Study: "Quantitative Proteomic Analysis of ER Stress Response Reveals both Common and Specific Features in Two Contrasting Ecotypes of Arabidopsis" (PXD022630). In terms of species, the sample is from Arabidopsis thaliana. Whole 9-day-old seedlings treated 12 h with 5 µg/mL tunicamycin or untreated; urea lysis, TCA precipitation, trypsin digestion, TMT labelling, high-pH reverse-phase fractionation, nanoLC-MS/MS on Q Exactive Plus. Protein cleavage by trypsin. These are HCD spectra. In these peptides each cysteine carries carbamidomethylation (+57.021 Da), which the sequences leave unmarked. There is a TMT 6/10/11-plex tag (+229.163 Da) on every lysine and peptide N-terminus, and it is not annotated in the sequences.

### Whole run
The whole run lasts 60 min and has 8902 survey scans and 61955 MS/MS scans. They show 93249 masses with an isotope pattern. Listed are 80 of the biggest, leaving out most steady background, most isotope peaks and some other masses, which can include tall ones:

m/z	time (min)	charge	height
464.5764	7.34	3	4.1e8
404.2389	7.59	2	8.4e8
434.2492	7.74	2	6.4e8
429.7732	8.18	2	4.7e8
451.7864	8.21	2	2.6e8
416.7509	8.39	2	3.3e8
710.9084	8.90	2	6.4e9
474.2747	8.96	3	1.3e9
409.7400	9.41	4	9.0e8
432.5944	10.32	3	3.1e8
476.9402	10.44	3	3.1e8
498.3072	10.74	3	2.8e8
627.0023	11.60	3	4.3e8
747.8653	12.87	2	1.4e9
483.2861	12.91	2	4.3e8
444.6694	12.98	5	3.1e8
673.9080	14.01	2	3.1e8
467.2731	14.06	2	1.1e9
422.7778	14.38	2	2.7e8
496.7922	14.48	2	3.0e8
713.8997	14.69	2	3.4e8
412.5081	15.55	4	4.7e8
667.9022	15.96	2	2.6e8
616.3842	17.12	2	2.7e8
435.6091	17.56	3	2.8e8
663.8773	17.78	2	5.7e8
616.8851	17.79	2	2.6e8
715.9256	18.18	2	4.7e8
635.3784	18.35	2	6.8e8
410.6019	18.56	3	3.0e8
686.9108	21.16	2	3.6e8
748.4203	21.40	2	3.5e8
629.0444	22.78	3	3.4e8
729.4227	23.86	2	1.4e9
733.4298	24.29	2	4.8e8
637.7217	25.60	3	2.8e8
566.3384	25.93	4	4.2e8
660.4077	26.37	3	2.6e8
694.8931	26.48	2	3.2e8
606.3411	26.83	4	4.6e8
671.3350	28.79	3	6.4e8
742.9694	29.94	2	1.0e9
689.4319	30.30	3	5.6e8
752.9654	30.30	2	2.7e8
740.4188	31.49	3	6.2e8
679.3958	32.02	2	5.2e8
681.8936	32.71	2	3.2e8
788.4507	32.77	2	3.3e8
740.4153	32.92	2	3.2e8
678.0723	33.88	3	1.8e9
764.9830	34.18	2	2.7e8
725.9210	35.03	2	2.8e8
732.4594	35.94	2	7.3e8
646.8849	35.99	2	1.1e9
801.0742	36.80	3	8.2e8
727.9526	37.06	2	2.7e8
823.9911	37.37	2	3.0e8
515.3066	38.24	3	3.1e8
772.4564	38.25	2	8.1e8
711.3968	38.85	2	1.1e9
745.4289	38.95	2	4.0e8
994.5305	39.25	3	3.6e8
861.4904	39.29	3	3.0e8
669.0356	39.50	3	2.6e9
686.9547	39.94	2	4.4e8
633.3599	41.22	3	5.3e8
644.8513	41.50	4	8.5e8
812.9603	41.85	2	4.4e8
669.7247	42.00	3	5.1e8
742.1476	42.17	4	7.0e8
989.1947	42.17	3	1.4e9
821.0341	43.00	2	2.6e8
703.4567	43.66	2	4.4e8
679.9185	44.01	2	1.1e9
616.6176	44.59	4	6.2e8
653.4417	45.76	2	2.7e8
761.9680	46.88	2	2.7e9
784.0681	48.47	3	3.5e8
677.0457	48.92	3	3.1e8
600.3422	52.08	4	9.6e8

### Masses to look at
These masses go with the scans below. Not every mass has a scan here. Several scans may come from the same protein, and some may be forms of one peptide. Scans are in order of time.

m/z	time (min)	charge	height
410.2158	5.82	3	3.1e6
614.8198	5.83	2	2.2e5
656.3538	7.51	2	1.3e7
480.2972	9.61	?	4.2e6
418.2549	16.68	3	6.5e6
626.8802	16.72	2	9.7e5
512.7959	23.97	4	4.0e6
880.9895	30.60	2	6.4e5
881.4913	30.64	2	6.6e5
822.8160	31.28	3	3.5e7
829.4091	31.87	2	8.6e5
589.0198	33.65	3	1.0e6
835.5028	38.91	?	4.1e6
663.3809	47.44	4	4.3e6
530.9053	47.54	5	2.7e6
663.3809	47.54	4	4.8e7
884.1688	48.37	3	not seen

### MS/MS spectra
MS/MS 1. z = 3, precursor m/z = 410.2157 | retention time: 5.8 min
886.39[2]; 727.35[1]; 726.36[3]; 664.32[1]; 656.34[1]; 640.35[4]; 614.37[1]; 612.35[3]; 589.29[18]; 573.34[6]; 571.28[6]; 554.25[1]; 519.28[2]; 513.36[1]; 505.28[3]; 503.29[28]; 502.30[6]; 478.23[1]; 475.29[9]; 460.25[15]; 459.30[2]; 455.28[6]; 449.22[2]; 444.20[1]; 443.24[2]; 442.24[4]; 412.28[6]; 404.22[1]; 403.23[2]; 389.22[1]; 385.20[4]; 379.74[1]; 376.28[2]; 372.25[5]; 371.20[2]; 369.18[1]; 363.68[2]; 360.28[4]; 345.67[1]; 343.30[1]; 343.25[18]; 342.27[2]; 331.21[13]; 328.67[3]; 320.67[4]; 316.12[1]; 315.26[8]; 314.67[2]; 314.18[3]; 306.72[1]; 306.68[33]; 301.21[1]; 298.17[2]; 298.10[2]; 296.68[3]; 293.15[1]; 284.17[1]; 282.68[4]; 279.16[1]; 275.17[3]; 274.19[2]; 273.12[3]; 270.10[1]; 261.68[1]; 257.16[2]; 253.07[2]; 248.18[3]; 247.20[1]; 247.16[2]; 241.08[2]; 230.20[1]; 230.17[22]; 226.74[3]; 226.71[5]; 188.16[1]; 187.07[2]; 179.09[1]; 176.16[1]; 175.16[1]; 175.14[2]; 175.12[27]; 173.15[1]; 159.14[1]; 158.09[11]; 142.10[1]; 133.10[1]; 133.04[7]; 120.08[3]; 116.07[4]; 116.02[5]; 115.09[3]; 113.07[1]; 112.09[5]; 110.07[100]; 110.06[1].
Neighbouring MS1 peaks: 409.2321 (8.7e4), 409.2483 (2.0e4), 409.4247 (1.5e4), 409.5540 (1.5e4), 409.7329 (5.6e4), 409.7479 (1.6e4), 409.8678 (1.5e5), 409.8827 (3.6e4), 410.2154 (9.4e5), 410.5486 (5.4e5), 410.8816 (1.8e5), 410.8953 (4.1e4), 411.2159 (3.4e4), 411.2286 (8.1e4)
Fragment ions: 110.07 [immonium H], 112.09 [immonium R-NH3], 133.04 [immonium C(cam)], 158.09 [y1-NH3], 175.12 [y1], 187.07 [internal-EG], 230.17 [intact tag], 257.16 [y2-NH3], 270.10 [internal-CH-CO], 274.19 [y2], 298.10 [internal-CH], 314.18 [y3-NH3], 315.26 [a1], 316.12 [internal-EEG], 320.67 [b3++], 331.21 [y3], 343.25 [b1], 363.68 [y6++], 385.20 [b4++], 404.22 [precursor-H2O+++], 442.24 [y4-H2O], 460.25 [y4], 475.29 [a2], 478.23 [b6++], 503.29 [b2], 571.28 [y5-H2O], 589.29 [y5], 612.35 [a3], 640.35 [b3], 726.36 [y6], 727.35 [y6 isotope], 886.39 [y7]
Shortlist:
  ICHEEGVR - 90%
From: Nicotinamide adenine dinucleotide transporter 2, mitochondrial (NDT2, Q8RWA5)

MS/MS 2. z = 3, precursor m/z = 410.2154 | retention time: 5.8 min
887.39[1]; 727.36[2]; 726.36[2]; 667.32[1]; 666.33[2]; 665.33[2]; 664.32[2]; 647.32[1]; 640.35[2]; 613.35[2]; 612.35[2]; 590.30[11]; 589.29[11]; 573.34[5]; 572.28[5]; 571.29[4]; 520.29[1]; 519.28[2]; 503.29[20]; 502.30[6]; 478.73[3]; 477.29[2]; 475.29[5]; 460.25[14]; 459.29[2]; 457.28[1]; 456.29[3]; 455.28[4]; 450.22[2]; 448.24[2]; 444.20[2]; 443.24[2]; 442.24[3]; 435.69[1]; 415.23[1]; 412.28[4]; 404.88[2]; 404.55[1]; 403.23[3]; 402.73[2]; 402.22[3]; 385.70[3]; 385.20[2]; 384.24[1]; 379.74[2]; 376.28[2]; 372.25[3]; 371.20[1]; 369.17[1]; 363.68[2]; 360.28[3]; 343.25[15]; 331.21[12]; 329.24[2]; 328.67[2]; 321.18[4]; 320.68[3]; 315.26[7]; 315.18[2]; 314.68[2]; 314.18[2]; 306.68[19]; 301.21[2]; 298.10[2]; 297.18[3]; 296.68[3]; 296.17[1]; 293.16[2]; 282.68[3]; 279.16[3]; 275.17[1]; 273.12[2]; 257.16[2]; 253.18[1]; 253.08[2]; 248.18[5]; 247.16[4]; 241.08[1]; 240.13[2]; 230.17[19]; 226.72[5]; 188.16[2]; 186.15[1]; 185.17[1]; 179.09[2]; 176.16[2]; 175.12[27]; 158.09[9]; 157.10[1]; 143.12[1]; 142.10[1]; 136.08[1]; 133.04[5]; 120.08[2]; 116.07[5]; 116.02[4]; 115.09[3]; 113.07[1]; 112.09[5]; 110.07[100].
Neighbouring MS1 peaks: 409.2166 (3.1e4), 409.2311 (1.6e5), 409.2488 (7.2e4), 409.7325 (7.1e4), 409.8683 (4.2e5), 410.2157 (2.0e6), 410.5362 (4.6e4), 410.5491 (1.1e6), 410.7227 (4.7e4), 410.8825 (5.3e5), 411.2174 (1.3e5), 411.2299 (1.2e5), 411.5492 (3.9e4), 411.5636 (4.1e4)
The same precursor as scan 1 and at about the same time. Recurring here: that scan's b3++, b4++, y1, y3, y4, y5, y6 and y6++.
Fragment ions: 110.07 [immonium H], 112.09 [immonium R-NH3], 133.04 [immonium C(cam)], 157.10 [internal-GV], 158.09 [y1-NH3], 175.12 [y1], 230.17 [intact tag], 257.16 [y2-NH3], 298.10 [internal-CH], 314.18 [y3-NH3], 315.26 [a1], 320.68 [b3++], 331.21 [y3], 343.25 [b1], 363.68 [y6++], 385.20 [b4++], 442.24 [y4-H2O], 460.25 [y4], 475.29 [a2], 503.29 [b2], 571.29 [y5-H2O], 589.29 [y5], 612.35 [a3], 640.35 [b3], 726.36 [y6]
Shortlist:
  ICHEEGVR - 90%
From: Nicotinamide adenine dinucleotide transporter 2, mitochondrial (NDT2, Q8RWA5)

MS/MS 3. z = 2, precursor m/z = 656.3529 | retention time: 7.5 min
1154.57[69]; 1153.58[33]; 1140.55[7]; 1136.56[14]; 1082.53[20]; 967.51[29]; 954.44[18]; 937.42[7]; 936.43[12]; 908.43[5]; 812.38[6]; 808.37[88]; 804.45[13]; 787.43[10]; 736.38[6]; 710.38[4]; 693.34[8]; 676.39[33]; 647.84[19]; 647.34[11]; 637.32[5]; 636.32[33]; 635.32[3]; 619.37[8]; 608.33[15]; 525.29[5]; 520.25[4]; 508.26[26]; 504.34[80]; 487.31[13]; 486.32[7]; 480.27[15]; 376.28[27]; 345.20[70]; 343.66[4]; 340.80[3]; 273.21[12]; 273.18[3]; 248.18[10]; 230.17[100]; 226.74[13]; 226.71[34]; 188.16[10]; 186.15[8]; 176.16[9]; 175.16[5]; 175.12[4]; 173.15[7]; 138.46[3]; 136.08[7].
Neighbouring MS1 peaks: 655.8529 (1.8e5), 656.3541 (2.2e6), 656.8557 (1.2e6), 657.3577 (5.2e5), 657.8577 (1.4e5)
Fragment ions: 136.08 [immonium Y], 230.17 [intact tag], 345.20 [b1], 376.28 [y1], 480.27 [a2], 486.32 [y2-H2O], 487.31 [y2-NH3], 504.34 [y2], 508.26 [b2], 608.33 [a3], 619.37 [y3], 636.32 [b3], 637.32 [b3 isotope], 647.34 [precursor-H2O++], 647.84 [precursor-NH3++], 676.39 [y4], 693.34 [b4], 787.43 [y5-NH3], 804.45 [y5], 808.37 [b5], 908.43 [a6], 936.43 [b6], 967.51 [y6]
Shortlist:
  DYQGDQK - 90%
From: Mitochondrial outer membrane protein porin 3 (VDAC3, Q9SMX3)

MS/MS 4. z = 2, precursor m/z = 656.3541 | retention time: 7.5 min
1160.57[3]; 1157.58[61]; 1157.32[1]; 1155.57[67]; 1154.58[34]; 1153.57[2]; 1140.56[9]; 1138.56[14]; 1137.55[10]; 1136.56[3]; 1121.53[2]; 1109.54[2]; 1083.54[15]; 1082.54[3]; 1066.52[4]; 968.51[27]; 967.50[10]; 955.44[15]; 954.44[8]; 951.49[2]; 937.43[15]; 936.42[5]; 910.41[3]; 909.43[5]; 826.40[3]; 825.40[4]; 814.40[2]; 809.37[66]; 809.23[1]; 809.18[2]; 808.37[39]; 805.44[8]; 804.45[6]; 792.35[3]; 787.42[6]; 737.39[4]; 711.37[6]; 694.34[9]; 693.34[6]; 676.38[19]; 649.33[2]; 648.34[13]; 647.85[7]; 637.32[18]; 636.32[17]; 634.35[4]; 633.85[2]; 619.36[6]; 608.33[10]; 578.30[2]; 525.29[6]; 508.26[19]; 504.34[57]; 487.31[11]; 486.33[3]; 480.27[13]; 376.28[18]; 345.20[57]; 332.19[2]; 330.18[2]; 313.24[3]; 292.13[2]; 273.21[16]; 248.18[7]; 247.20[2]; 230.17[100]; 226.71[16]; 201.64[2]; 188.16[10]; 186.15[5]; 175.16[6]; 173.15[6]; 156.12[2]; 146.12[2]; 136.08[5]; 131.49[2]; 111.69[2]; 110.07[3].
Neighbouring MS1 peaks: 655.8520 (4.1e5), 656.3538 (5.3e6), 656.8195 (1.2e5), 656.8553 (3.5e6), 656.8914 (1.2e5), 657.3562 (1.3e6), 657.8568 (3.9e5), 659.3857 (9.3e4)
The same precursor as scan 3 and at about the same time. Recurring here: that scan's b5, b6, y1, y2, y3, y4, y5 and y6.
Fragment ions: 136.08 [immonium Y], 230.17 [intact tag], 330.18 [y4-NH3++], 345.20 [b1], 376.28 [y1], 480.27 [a2], 486.33 [y2-H2O], 487.31 [y2-NH3], 504.34 [y2], 508.26 [b2], 608.33 [a3], 619.36 [y3], 636.32 [b3], 647.85 [precursor-NH3++], 676.38 [y4], 693.34 [b4], 787.42 [y5-NH3], 804.45 [y5], 808.37 [b5], 936.42 [b6], 967.50 [y6]
Shortlist:
  DYQGDQK - 99%
From: Mitochondrial outer membrane protein porin 3 (VDAC3, Q9SMX3)

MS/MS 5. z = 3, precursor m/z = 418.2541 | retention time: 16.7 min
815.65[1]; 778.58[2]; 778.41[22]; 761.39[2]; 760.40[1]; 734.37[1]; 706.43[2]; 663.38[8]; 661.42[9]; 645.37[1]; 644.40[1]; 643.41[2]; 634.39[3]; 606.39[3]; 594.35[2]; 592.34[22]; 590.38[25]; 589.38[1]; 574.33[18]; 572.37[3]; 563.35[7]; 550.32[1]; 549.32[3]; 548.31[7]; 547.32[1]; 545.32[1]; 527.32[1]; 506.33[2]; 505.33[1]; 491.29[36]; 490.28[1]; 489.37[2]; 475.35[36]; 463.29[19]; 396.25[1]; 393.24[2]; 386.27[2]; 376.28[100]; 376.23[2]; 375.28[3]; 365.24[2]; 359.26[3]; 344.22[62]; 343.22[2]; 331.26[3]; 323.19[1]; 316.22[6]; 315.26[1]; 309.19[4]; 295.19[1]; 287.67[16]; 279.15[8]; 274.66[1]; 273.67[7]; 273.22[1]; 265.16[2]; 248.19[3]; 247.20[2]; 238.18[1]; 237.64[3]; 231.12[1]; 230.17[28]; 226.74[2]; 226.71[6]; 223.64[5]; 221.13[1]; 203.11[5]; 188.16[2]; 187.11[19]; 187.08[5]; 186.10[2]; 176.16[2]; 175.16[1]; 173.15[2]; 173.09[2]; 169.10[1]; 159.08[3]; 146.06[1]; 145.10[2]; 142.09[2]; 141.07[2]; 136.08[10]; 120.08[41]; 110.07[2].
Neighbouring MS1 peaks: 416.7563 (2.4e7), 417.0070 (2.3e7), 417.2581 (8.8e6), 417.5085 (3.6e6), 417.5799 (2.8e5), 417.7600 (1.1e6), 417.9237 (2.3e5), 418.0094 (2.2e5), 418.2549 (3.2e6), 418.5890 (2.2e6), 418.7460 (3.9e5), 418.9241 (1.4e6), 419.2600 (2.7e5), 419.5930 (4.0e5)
Fragment ions: 120.08 [immonium F], 145.10 [internal-TA-CO], 159.08 [internal-AD-CO], 173.09 [internal-TA], 187.08 [internal-AD], 230.17 [intact tag], 238.18 [y2++], 316.22 [a1], 344.22 [b1], 359.26 [y1-NH3], 376.28 [y1], 463.29 [a2], 475.35 [y2], 491.29 [b2], 572.37 [y3-H2O], 574.33 [b3-H2O], 590.38 [y3], 592.34 [b3], 643.41 [y4-H2O], 645.37 [b4-H2O], 661.42 [y4], 663.38 [b4], 760.40 [b5-H2O], 761.39 [b5-NH3], 778.41 [b5]
Shortlist:
  NFTADVK - 99%
From: Mitochondrial outer membrane protein porin 3 (VDAC3, Q9SMX3)

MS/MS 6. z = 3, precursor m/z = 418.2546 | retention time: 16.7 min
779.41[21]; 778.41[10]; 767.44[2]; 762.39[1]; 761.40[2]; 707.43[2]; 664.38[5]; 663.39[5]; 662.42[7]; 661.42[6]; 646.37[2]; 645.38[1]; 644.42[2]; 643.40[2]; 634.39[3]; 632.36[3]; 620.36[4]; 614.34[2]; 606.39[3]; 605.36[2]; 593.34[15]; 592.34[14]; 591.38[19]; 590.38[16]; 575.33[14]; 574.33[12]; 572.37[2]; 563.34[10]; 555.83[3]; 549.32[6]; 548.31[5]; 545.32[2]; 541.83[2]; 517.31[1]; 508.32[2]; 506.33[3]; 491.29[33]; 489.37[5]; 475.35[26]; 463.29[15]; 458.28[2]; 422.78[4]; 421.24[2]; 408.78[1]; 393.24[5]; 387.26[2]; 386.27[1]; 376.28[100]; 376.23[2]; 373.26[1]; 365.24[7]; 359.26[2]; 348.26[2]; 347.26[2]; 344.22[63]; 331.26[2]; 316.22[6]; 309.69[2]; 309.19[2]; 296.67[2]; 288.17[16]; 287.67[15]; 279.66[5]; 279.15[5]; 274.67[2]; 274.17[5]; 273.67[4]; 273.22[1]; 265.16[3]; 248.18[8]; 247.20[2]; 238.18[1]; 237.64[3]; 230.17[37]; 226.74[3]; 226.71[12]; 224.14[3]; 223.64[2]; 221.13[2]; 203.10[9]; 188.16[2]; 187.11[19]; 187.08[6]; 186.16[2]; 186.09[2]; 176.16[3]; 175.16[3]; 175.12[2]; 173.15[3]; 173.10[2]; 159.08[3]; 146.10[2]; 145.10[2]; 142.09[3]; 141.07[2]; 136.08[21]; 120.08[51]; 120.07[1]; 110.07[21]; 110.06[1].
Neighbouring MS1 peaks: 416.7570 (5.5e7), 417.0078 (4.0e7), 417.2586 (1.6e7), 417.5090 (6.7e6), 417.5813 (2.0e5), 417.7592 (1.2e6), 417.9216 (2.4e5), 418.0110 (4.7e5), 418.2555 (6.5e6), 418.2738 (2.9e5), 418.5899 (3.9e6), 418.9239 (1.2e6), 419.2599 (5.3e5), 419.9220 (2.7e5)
The same precursor as scan 5 and at about the same time. Recurring here: that scan's b2, b3, b5, y1, y2, y2++, y3 and y4.
Fragment ions: 120.08 [immonium F], 145.10 [internal-TA-CO], 159.08 [internal-AD-CO], 173.10 [internal-TA], 187.08 [internal-AD], 230.17 [intact tag], 238.18 [y2++], 316.22 [a1], 344.22 [b1], 359.26 [y1-NH3], 376.28 [y1], 463.29 [a2], 475.35 [y2], 491.29 [b2], 572.37 [y3-H2O], 574.33 [b3-H2O], 590.38 [y3], 592.34 [b3], 643.40 [y4-H2O], 661.42 [y4], 778.41 [b5]
Shortlist:
  NFTADVK - 99%
From: Mitochondrial outer membrane protein porin 3 (VDAC3, Q9SMX3)

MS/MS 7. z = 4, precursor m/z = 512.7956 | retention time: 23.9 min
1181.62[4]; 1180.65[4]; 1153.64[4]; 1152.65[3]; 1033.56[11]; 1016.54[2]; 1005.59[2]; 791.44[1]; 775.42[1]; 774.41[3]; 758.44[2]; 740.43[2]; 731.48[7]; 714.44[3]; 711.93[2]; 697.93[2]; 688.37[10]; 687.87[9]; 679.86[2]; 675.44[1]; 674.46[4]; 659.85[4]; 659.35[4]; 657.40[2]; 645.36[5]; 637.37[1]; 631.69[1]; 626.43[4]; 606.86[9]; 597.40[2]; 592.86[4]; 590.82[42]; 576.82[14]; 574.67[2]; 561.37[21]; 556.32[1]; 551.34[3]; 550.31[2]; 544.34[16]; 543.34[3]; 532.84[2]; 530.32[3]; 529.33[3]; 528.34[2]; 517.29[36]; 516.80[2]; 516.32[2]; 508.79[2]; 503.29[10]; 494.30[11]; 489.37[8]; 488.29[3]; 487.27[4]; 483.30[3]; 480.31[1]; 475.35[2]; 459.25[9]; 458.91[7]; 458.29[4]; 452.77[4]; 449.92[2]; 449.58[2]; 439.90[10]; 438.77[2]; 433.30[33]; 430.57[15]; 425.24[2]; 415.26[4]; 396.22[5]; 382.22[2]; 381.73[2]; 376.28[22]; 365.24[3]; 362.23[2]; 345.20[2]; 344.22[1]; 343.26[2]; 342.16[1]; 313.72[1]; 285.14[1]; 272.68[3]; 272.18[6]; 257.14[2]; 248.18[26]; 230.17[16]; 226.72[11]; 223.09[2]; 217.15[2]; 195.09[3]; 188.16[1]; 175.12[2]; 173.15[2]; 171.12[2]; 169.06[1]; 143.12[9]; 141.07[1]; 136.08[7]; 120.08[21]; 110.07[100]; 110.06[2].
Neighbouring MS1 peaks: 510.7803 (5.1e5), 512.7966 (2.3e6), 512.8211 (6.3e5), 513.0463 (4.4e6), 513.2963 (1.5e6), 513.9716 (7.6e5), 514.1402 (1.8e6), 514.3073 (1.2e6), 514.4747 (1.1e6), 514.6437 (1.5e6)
Fragment ions: 110.07 [immonium H], 120.08 [immonium F], 143.12 [internal-GL-CO], 171.12 [internal-GL], 195.09 [internal-HG], 217.15 [y2++], 230.17 [intact tag], 257.14 [internal-FH-CO], 272.68 [y3-NH3++], 285.14 [internal-FH], 342.16 [internal-FHG], 376.28 [y1], 382.22 [y8+++], 396.22 [b4++], 433.30 [y2], 439.90 [b8+++], 452.77 [b5++], 458.91 [b9+++], 459.25 [b9+++ isotope], 516.32 [b2-NH3], 517.29 [b6++], 544.34 [y3-NH3], 561.37 [y3], 590.82 [b7++], 645.36 [b3-NH3], 659.35 [b8++], 659.85 [b8++ isotope], 687.87 [b9++], 688.37 [b9++ isotope], 714.44 [y5-NH3], 731.48 [y5], 774.41 [b4-NH3], 775.42 [b4-NH3 isotope], 791.44 [b4], 1016.54 [b6-NH3], 1033.56 [b6], 1152.65 [a7], 1153.64 [a7 isotope], 1180.65 [b7]
Shortlist:
  FREELEFHGLQGK - 99%
From: Sucrase/ferredoxin-like family protein (C24_LOCUS19318, A0A5S9XW38)

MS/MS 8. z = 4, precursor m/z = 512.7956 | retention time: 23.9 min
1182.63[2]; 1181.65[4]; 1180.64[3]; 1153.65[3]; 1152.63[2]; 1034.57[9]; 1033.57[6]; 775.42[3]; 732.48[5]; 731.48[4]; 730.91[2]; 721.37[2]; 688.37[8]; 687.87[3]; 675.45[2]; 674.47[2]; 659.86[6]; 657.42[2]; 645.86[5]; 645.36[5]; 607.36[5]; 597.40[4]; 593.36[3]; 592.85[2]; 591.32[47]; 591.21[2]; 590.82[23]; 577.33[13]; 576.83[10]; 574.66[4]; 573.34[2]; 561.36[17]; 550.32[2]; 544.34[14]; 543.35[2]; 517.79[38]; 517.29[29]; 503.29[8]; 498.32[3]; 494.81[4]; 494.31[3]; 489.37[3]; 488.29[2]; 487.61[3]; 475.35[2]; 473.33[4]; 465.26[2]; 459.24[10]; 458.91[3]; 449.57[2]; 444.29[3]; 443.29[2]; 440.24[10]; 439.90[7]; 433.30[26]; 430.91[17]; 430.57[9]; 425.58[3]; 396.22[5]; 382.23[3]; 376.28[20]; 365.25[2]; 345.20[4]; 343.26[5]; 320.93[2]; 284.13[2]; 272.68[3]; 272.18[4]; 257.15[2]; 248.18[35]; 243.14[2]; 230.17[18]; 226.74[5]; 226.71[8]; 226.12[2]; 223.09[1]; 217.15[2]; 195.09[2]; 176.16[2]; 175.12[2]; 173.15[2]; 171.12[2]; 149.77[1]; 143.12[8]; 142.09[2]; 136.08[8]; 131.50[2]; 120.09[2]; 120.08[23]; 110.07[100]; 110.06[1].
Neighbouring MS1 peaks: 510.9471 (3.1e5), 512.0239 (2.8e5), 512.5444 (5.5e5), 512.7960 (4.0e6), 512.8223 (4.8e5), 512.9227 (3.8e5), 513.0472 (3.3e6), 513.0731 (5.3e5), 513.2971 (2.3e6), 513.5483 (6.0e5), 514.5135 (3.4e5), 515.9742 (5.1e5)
Same precursor as scan 7 and at about the same time. The peaks in common include scan 7's b8+++, b9++, b9+++, y1, y2, y2++, y3 and y5.
Fragment ions: 110.07 [immonium H], 120.08 [immonium F], 143.12 [internal-GL-CO], 171.12 [internal-GL], 195.09 [internal-HG], 217.15 [y2++], 230.17 [intact tag], 243.14 [internal-EL], 376.28 [y1], 396.22 [b4++], 433.30 [y2], 439.90 [b8+++], 440.24 [b8+++ isotope], 458.91 [b9+++], 517.29 [b6++], 543.35 [y3-H2O], 544.34 [y3-NH3], 561.36 [y3], 590.82 [b7++], 645.36 [b3-NH3], 657.42 [y4-NH3], 687.87 [b9++], 731.48 [y5], 1033.57 [b6], 1152.63 [a7], 1153.65 [a7 isotope], 1180.64 [b7], 1181.65 [b7 isotope]
Shortlist:
  FREELEFHGLQGK - 99%
From: Sucrase/ferredoxin-like family protein (C24_LOCUS19318, A0A5S9XW38)

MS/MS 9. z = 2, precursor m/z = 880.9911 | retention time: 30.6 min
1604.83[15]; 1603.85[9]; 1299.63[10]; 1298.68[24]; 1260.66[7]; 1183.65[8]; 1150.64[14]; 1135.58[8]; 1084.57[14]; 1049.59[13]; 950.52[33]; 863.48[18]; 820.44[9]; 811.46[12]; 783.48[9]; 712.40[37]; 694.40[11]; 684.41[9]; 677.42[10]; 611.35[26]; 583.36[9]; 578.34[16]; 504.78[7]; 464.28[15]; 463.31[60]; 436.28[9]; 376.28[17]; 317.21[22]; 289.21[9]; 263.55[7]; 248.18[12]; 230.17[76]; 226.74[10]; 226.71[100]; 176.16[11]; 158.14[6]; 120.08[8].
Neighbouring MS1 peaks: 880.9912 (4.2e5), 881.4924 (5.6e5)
Fragment ions: 120.08 [immonium F], 230.17 [intact tag], 289.21 [a1], 317.21 [b1], 376.28 [y1], 436.28 [a2], 463.31 [y2], 464.28 [b2], 578.34 [y3], 583.36 [a3], 611.35 [b3], 677.42 [y4], 684.41 [a4], 694.40 [b4-H2O], 712.40 [b4], 783.48 [a5], 811.46 [b5], 863.48 [y6], 950.52 [y7], 1049.59 [y8], 1084.57 [b8], 1150.64 [y9], 1183.65 [b9], 1298.68 [b10]
Shortlist:
  SFFTVSGEVDSK - 99%
From: Mitochondrial outer membrane protein porin 3 (VDAC3, Q9SMX3)

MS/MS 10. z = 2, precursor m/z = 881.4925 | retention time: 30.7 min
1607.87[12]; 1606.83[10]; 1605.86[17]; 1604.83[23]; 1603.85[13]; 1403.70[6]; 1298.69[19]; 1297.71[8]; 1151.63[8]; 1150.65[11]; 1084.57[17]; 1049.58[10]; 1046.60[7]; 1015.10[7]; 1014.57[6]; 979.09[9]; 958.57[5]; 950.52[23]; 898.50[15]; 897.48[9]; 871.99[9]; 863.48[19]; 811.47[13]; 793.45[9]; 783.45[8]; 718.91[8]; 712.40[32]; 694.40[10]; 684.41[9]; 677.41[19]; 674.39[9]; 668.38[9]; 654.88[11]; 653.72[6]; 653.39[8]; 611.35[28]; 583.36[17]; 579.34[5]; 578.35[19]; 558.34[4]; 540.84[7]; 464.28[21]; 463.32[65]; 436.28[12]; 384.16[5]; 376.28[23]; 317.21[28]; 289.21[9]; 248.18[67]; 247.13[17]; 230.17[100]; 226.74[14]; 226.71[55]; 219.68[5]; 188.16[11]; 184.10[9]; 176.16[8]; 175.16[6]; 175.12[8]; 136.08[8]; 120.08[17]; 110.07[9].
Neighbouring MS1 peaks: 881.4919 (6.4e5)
Fragment ions: 120.08 [immonium F], 230.17 [intact tag], 289.21 [a1], 317.21 [b1], 376.28 [y1], 436.28 [a2], 463.32 [y2], 464.28 [b2], 578.35 [y3], 579.34 [y3 isotope], 583.36 [a3], 611.35 [b3], 677.41 [y4], 684.41 [a4], 694.40 [b4-H2O], 712.40 [b4], 793.45 [b5-H2O], 811.47 [b5], 863.48 [y6], 871.99 [precursor-H2O++], 898.50 [b6], 950.52 [y7], 1049.58 [y8], 1084.57 [b8], 1150.65 [y9], 1151.63 [y9 isotope], 1297.71 [y10]
Shortlist:
  SFFTVSGEVDSK at M+1 - 99%
From: Mitochondrial outer membrane protein porin 3 (VDAC3, Q9SMX3)

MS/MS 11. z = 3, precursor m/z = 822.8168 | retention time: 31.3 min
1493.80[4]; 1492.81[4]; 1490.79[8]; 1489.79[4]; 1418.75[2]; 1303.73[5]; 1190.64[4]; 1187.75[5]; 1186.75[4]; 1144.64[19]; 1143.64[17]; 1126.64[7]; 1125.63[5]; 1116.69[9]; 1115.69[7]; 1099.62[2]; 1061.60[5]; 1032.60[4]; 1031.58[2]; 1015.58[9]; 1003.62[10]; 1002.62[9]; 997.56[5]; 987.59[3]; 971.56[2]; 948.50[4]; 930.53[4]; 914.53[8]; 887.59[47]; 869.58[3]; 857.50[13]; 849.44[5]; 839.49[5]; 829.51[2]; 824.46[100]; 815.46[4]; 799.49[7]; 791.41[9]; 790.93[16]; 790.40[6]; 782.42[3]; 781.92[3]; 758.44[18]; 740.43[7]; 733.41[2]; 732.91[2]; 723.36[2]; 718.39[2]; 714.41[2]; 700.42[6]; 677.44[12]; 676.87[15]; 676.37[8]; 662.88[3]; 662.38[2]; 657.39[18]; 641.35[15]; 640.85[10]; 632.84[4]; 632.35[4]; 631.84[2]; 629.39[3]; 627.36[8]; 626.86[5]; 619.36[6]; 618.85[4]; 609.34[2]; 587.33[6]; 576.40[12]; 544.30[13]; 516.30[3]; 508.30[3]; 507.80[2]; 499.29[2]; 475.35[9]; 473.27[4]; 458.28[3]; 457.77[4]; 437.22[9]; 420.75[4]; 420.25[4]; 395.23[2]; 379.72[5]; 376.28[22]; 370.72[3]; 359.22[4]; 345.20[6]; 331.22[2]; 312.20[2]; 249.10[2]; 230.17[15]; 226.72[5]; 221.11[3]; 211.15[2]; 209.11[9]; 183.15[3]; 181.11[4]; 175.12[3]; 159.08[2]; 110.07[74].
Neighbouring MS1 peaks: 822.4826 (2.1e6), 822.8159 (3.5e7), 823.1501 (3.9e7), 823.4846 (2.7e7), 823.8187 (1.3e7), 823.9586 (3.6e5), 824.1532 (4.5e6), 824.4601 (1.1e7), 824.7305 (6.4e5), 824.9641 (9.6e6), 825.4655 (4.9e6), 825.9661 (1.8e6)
Fragment ions: 110.07 [immonium H], 159.08 [internal-GT], 181.11 [internal-HA-CO], 183.15 [internal-PL-CO], 209.11 [internal-HA], 211.15 [internal-PL], 230.17 [intact tag], 312.20 [internal-PLT], 331.22 [a1], 359.22 [b1], 376.28 [y1], 437.22 [internal-HALD], 473.27 [b2], 475.35 [y2], 516.30 [a3], 544.30 [b3], 576.40 [y3], 629.39 [a4], 631.84 [b10-H2O++], 640.85 [b10++], 641.35 [b10++ isotope], 657.39 [b4], 676.37 [b11++], 677.44 [y4], 732.91 [b12++], 733.41 [b12++ isotope], 740.43 [b5-H2O], 758.44 [b5], 829.51 [a6], 839.49 [b6-H2O], 857.50 [b6], 869.58 [y6-H2O], 887.59 [y6], 914.53 [b7], 987.59 [a8], 1002.62 [y7], 1003.62 [y7 isotope], 1015.58 [b8], 1115.69 [y8], 1116.69 [y8 isotope], 1125.63 [b9-H2O], 1126.64 [b9-H2O isotope], 1143.64 [b9], 1144.64 [b9 isotope], 1186.75 [y9], 1187.75 [y9 isotope]
Shortlist:
  ENAITVGTQHALDPLTTVK - 99%
From: Mitochondrial outer membrane protein porin 3 (VDAC3, Q9SMX3)

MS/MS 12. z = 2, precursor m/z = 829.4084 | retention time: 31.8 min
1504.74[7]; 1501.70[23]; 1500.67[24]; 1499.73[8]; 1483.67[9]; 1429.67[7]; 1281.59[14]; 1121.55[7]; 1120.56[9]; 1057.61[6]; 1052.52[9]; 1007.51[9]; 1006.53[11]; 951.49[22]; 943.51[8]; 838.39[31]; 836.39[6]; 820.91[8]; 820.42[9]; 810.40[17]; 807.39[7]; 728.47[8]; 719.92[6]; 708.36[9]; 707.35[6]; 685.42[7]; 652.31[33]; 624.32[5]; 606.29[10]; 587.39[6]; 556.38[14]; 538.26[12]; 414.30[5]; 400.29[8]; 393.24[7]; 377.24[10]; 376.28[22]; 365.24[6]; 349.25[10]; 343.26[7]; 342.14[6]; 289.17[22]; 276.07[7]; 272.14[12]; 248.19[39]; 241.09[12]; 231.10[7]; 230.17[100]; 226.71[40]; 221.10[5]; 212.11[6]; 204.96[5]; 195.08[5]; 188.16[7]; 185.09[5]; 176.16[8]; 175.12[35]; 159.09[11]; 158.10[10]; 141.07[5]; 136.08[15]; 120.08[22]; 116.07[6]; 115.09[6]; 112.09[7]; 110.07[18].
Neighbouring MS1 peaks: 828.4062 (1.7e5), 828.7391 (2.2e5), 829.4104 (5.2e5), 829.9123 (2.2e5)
Fragment ions: 112.09 [immonium R-NH3], 120.08 [immonium F], 158.10 [y1-NH3], 159.09 [immonium W], 175.12 [y1], 230.17 [intact tag], 272.14 [y2-NH3], 289.17 [y2], 349.25 [a1], 377.24 [b1], 606.29 [y5], 624.32 [a3], 652.31 [b3], 707.35 [y6], 810.40 [a4], 820.42 [y7], 820.91 [precursor-NH3++], 838.39 [b4], 951.49 [b5], 1006.53 [y8], 1052.52 [b6], 1121.55 [y9], 1281.59 [y10], 1483.67 [b10]
Shortlist:
  FCN(+0.98)WITSTENR - 98%
From: Photosystem II protein D1 (psbA, P83755)

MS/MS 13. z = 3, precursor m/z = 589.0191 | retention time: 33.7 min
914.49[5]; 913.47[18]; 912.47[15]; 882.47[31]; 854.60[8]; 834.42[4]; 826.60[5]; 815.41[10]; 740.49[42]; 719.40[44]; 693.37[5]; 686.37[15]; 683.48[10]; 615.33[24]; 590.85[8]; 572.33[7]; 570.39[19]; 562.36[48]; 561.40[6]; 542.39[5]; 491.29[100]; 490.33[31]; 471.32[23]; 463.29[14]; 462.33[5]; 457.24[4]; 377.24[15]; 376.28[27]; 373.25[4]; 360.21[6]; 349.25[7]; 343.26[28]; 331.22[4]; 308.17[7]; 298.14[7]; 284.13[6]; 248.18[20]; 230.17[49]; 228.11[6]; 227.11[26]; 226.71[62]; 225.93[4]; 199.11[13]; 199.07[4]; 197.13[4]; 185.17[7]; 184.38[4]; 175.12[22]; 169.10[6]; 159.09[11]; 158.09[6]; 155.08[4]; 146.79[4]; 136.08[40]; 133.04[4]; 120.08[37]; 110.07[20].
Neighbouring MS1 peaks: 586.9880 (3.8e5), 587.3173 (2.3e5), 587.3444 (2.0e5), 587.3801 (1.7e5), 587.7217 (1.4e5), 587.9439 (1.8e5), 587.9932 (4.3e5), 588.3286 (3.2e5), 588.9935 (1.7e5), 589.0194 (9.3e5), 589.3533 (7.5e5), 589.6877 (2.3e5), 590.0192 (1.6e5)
Fragment ions: 158.09 [y1-NH3], 175.12 [y1], 230.17 [intact tag], 298.14 [internal-PEA], 308.17 [y6++], 343.26 [b1], 360.21 [y3], 471.32 [b2], 542.39 [a3], 570.39 [b3], 615.33 [y6], 683.48 [b4], 686.37 [y7], 740.49 [b5], 815.41 [y8], 912.47 [y9]
Shortlist:
  LQVLGLPEAPASGQR - 99%
From: Nicotinamide adenine dinucleotide transporter 2, mitochondrial (NDT2, Q8RWA5)

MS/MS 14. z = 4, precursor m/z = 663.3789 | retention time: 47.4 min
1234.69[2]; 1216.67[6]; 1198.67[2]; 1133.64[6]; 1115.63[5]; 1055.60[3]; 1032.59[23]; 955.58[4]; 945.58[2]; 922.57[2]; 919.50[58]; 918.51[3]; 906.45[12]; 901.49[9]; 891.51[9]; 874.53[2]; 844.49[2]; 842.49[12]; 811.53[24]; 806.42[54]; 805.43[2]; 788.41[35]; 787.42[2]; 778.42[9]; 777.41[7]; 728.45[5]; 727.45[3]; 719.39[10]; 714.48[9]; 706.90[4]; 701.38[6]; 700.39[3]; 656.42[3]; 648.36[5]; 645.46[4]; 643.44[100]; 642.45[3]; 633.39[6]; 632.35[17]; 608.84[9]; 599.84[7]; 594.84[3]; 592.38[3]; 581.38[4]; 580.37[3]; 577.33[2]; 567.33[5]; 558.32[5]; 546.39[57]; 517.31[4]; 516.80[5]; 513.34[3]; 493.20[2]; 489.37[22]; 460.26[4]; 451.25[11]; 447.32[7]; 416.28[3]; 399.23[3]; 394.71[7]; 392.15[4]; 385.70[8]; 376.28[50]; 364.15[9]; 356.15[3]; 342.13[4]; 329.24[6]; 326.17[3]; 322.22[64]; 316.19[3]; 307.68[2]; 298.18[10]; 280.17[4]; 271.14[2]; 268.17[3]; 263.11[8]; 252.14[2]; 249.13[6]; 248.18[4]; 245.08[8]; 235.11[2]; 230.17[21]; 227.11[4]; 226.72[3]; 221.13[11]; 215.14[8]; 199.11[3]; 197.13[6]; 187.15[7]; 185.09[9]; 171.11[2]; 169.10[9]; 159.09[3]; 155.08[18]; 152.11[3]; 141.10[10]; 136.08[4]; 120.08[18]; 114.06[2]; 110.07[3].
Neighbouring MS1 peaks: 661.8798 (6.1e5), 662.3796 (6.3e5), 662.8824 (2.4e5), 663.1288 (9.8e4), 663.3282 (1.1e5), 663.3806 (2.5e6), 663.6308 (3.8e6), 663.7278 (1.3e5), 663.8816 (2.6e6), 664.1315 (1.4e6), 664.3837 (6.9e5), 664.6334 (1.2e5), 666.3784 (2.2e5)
Fragment ions: 120.08 [immonium F], 141.10 [internal-PA-CO], 155.08 [internal-PG], 169.10 [internal-PA], 171.11 [internal-GL], 187.15 [internal-LT-CO], 197.13 [internal-LT-H2O], 199.11 [internal-EP-CO], 215.14 [internal-LT], 221.13 [internal-TF-CO], 227.11 [internal-EP], 230.17 [intact tag], 235.11 [internal-FD-CO], 245.08 [internal-DE], 249.13 [internal-TF], 263.11 [internal-FD], 268.17 [internal-PGL], 298.18 [internal-LTT-H2O], 316.19 [internal-LTT], 322.22 [y4++], 329.24 [b1], 342.13 [internal-DEP], 364.15 [internal-TFD], 376.28 [y1], 392.15 [internal-FDE], 416.28 [b2], 489.37 [y2], 493.20 [internal-TFDE], 546.39 [y3], 632.35 [b4], 643.44 [y4], 700.39 [y11-NH3++], 701.38 [b5-H2O], 714.48 [y5], 719.39 [b5], 778.42 [a6], 788.41 [b6-H2O], 806.42 [b6], 811.53 [y6], 891.51 [a7], 901.49 [b7-H2O], 919.50 [b7], 922.57 [y7-H2O], 1032.59 [b8], 1055.60 [y8], 1115.63 [b9-H2O], 1133.64 [b9], 1216.67 [b10-H2O], 1234.69 [b10]
Shortlist:
  VSTDSSLLTTLTFDEPAPGLK - 99%
From: Mitochondrial outer membrane protein porin 3 (VDAC3, Q9SMX3)

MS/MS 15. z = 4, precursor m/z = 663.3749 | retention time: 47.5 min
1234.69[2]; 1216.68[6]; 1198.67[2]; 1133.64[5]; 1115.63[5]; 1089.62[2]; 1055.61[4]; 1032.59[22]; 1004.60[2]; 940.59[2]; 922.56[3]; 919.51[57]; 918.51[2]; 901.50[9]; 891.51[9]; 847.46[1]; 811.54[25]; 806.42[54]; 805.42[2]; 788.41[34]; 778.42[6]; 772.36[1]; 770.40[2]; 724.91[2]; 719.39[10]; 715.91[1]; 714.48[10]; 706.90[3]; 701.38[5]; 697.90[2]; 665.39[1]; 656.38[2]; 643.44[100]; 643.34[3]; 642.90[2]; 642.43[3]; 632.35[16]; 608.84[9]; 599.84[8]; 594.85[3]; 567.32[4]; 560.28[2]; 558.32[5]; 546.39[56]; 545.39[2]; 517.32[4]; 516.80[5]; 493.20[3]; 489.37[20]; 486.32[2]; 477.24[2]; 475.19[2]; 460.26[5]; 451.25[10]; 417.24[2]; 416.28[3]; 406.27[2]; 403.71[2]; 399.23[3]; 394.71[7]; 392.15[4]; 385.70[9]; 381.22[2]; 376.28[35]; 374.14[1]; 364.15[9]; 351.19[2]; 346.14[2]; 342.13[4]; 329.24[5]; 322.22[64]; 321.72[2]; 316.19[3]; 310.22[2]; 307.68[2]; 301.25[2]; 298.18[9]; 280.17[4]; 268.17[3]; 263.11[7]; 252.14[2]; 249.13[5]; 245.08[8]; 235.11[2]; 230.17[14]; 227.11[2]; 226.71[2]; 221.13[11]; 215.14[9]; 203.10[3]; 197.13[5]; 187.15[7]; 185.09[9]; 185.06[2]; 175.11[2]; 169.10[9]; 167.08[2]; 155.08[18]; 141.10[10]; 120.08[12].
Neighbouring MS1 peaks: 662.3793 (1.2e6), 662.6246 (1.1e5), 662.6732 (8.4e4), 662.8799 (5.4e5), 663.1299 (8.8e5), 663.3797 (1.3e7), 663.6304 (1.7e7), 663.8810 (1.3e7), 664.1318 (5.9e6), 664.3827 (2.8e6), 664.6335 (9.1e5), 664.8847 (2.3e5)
The same precursor as scan 14 and at about the same time. Shared peaks include that scan's y1, y2, y3, y4, y4++, y5, y6 and y8.
Fragment ions: 120.08 [immonium F], 141.10 [internal-PA-CO], 155.08 [internal-PG], 169.10 [internal-PA], 175.11 [internal-TT-CO], 185.09 [internal-TT-H2O], 187.15 [internal-LT-CO], 197.13 [internal-LT-H2O], 203.10 [internal-TT], 215.14 [internal-LT], 221.13 [internal-TF-CO], 227.11 [internal-EP], 230.17 [intact tag], 235.11 [internal-FD-CO], 245.08 [internal-DE], 249.13 [internal-TF], 263.11 [internal-FD], 268.17 [internal-PGL], 298.18 [internal-LTT-H2O], 301.25 [a1], 316.19 [internal-LTT], 322.22 [y4++], 329.24 [b1], 342.13 [internal-DEP], 346.14 [internal-TFD-H2O], 364.15 [internal-TFD], 374.14 [internal-FDE-H2O], 376.28 [y1], 392.15 [internal-FDE], 406.27 [y6++], 416.28 [b2], 417.24 [internal-TTLT], 477.24 [internal-LTFD], 489.37 [y2], 493.20 [internal-TFDE], 546.39 [y3], 632.35 [b4], 643.44 [y4], 701.38 [b5-H2O], 714.48 [y5], 719.39 [b5], 778.42 [a6], 788.41 [b6-H2O], 806.42 [b6], 811.54 [y6], 891.51 [a7], 901.50 [b7-H2O], 919.51 [b7], 1004.60 [a8], 1032.59 [b8], 1055.61 [y8], 1115.63 [b9-H2O], 1133.64 [b9], 1216.68 [b10-H2O], 1234.69 [b10]
Shortlist:
  VSTDSSLLTTLTFDEPAPGLK - 99%
From: Mitochondrial outer membrane protein porin 3 (VDAC3, Q9SMX3)

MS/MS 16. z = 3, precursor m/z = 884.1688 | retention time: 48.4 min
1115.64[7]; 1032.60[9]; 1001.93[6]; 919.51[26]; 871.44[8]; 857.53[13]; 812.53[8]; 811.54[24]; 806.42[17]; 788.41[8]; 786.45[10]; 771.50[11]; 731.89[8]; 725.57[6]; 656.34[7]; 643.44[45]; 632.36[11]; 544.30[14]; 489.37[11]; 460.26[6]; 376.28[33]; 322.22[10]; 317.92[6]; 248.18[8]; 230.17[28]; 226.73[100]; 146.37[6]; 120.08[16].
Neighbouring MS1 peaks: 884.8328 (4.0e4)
The same neutral mass as scan 14, in a different charge state. Shared peaks include scan 14's b6, b7, b8, y1, y2, y4, y4++ and y6.
Fragment ions: 120.08 [immonium F], 230.17 [intact tag], 322.22 [y4++], 376.28 [y1], 489.37 [y2], 632.36 [b4], 643.44 [y4], 788.41 [b6-H2O], 806.42 [b6], 811.54 [y6], 812.53 [y6 isotope], 857.53 [y14-H2O++], 919.51 [b7], 1032.60 [b8], 1115.64 [b9-H2O]
Shortlist:
  VSTDSSLLTTLTFDEPAPGLK - 90%
From: Mitochondrial outer membrane protein porin 3 (VDAC3, Q9SMX3)

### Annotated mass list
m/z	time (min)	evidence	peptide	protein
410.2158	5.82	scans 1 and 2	ICHEEGVR	NDT2
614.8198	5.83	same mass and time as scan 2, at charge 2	ICHEEGVR	NDT2
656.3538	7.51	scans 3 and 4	DYQGDQK	VDAC3
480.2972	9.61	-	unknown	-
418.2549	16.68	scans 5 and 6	NFTADVK	VDAC3
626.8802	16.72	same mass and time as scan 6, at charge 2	NFTADVK	VDAC3
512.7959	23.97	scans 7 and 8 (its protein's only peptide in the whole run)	FREELEFHGLQGK	Sucrase/ferredoxin-like family protein (A0A5S9XW38) (rests on one peptide)
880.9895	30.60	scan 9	SFFTVSGEVDSK	VDAC3
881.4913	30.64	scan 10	SFFTVSGEVDSK at M+1	VDAC3
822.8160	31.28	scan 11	ENAITVGTQHALDPLTTVK	VDAC3
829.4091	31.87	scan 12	FCN(+0.98)WITSTENR	psbA
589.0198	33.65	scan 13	LQVLGLPEAPASGQR	NDT2
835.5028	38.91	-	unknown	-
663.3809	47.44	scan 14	VSTDSSLLTTLTFDEPAPGLK	VDAC3
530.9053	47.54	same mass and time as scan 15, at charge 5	VSTDSSLLTTLTFDEPAPGLK	VDAC3
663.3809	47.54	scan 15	VSTDSSLLTTLTFDEPAPGLK	VDAC3
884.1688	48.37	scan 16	VSTDSSLLTTLTFDEPAPGLK	VDAC3

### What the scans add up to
- Scans 1, 2 and 13: 2 peptides of Nicotinamide adenine dinucleotide transporter 2, mitochondrial (NDT2, Q8RWA5). These scans cover residues 45-59 and 167-174 of its 363 residues.
- Scans 3, 4, 5, 6, 9, 10, 11, 14, 15 and 16: 5 peptides of Mitochondrial outer membrane protein porin 3 (VDAC3, Q9SMX3). These scans cover residues 22-28, 64-91, 208-226 and 247-258 of its 274 residues.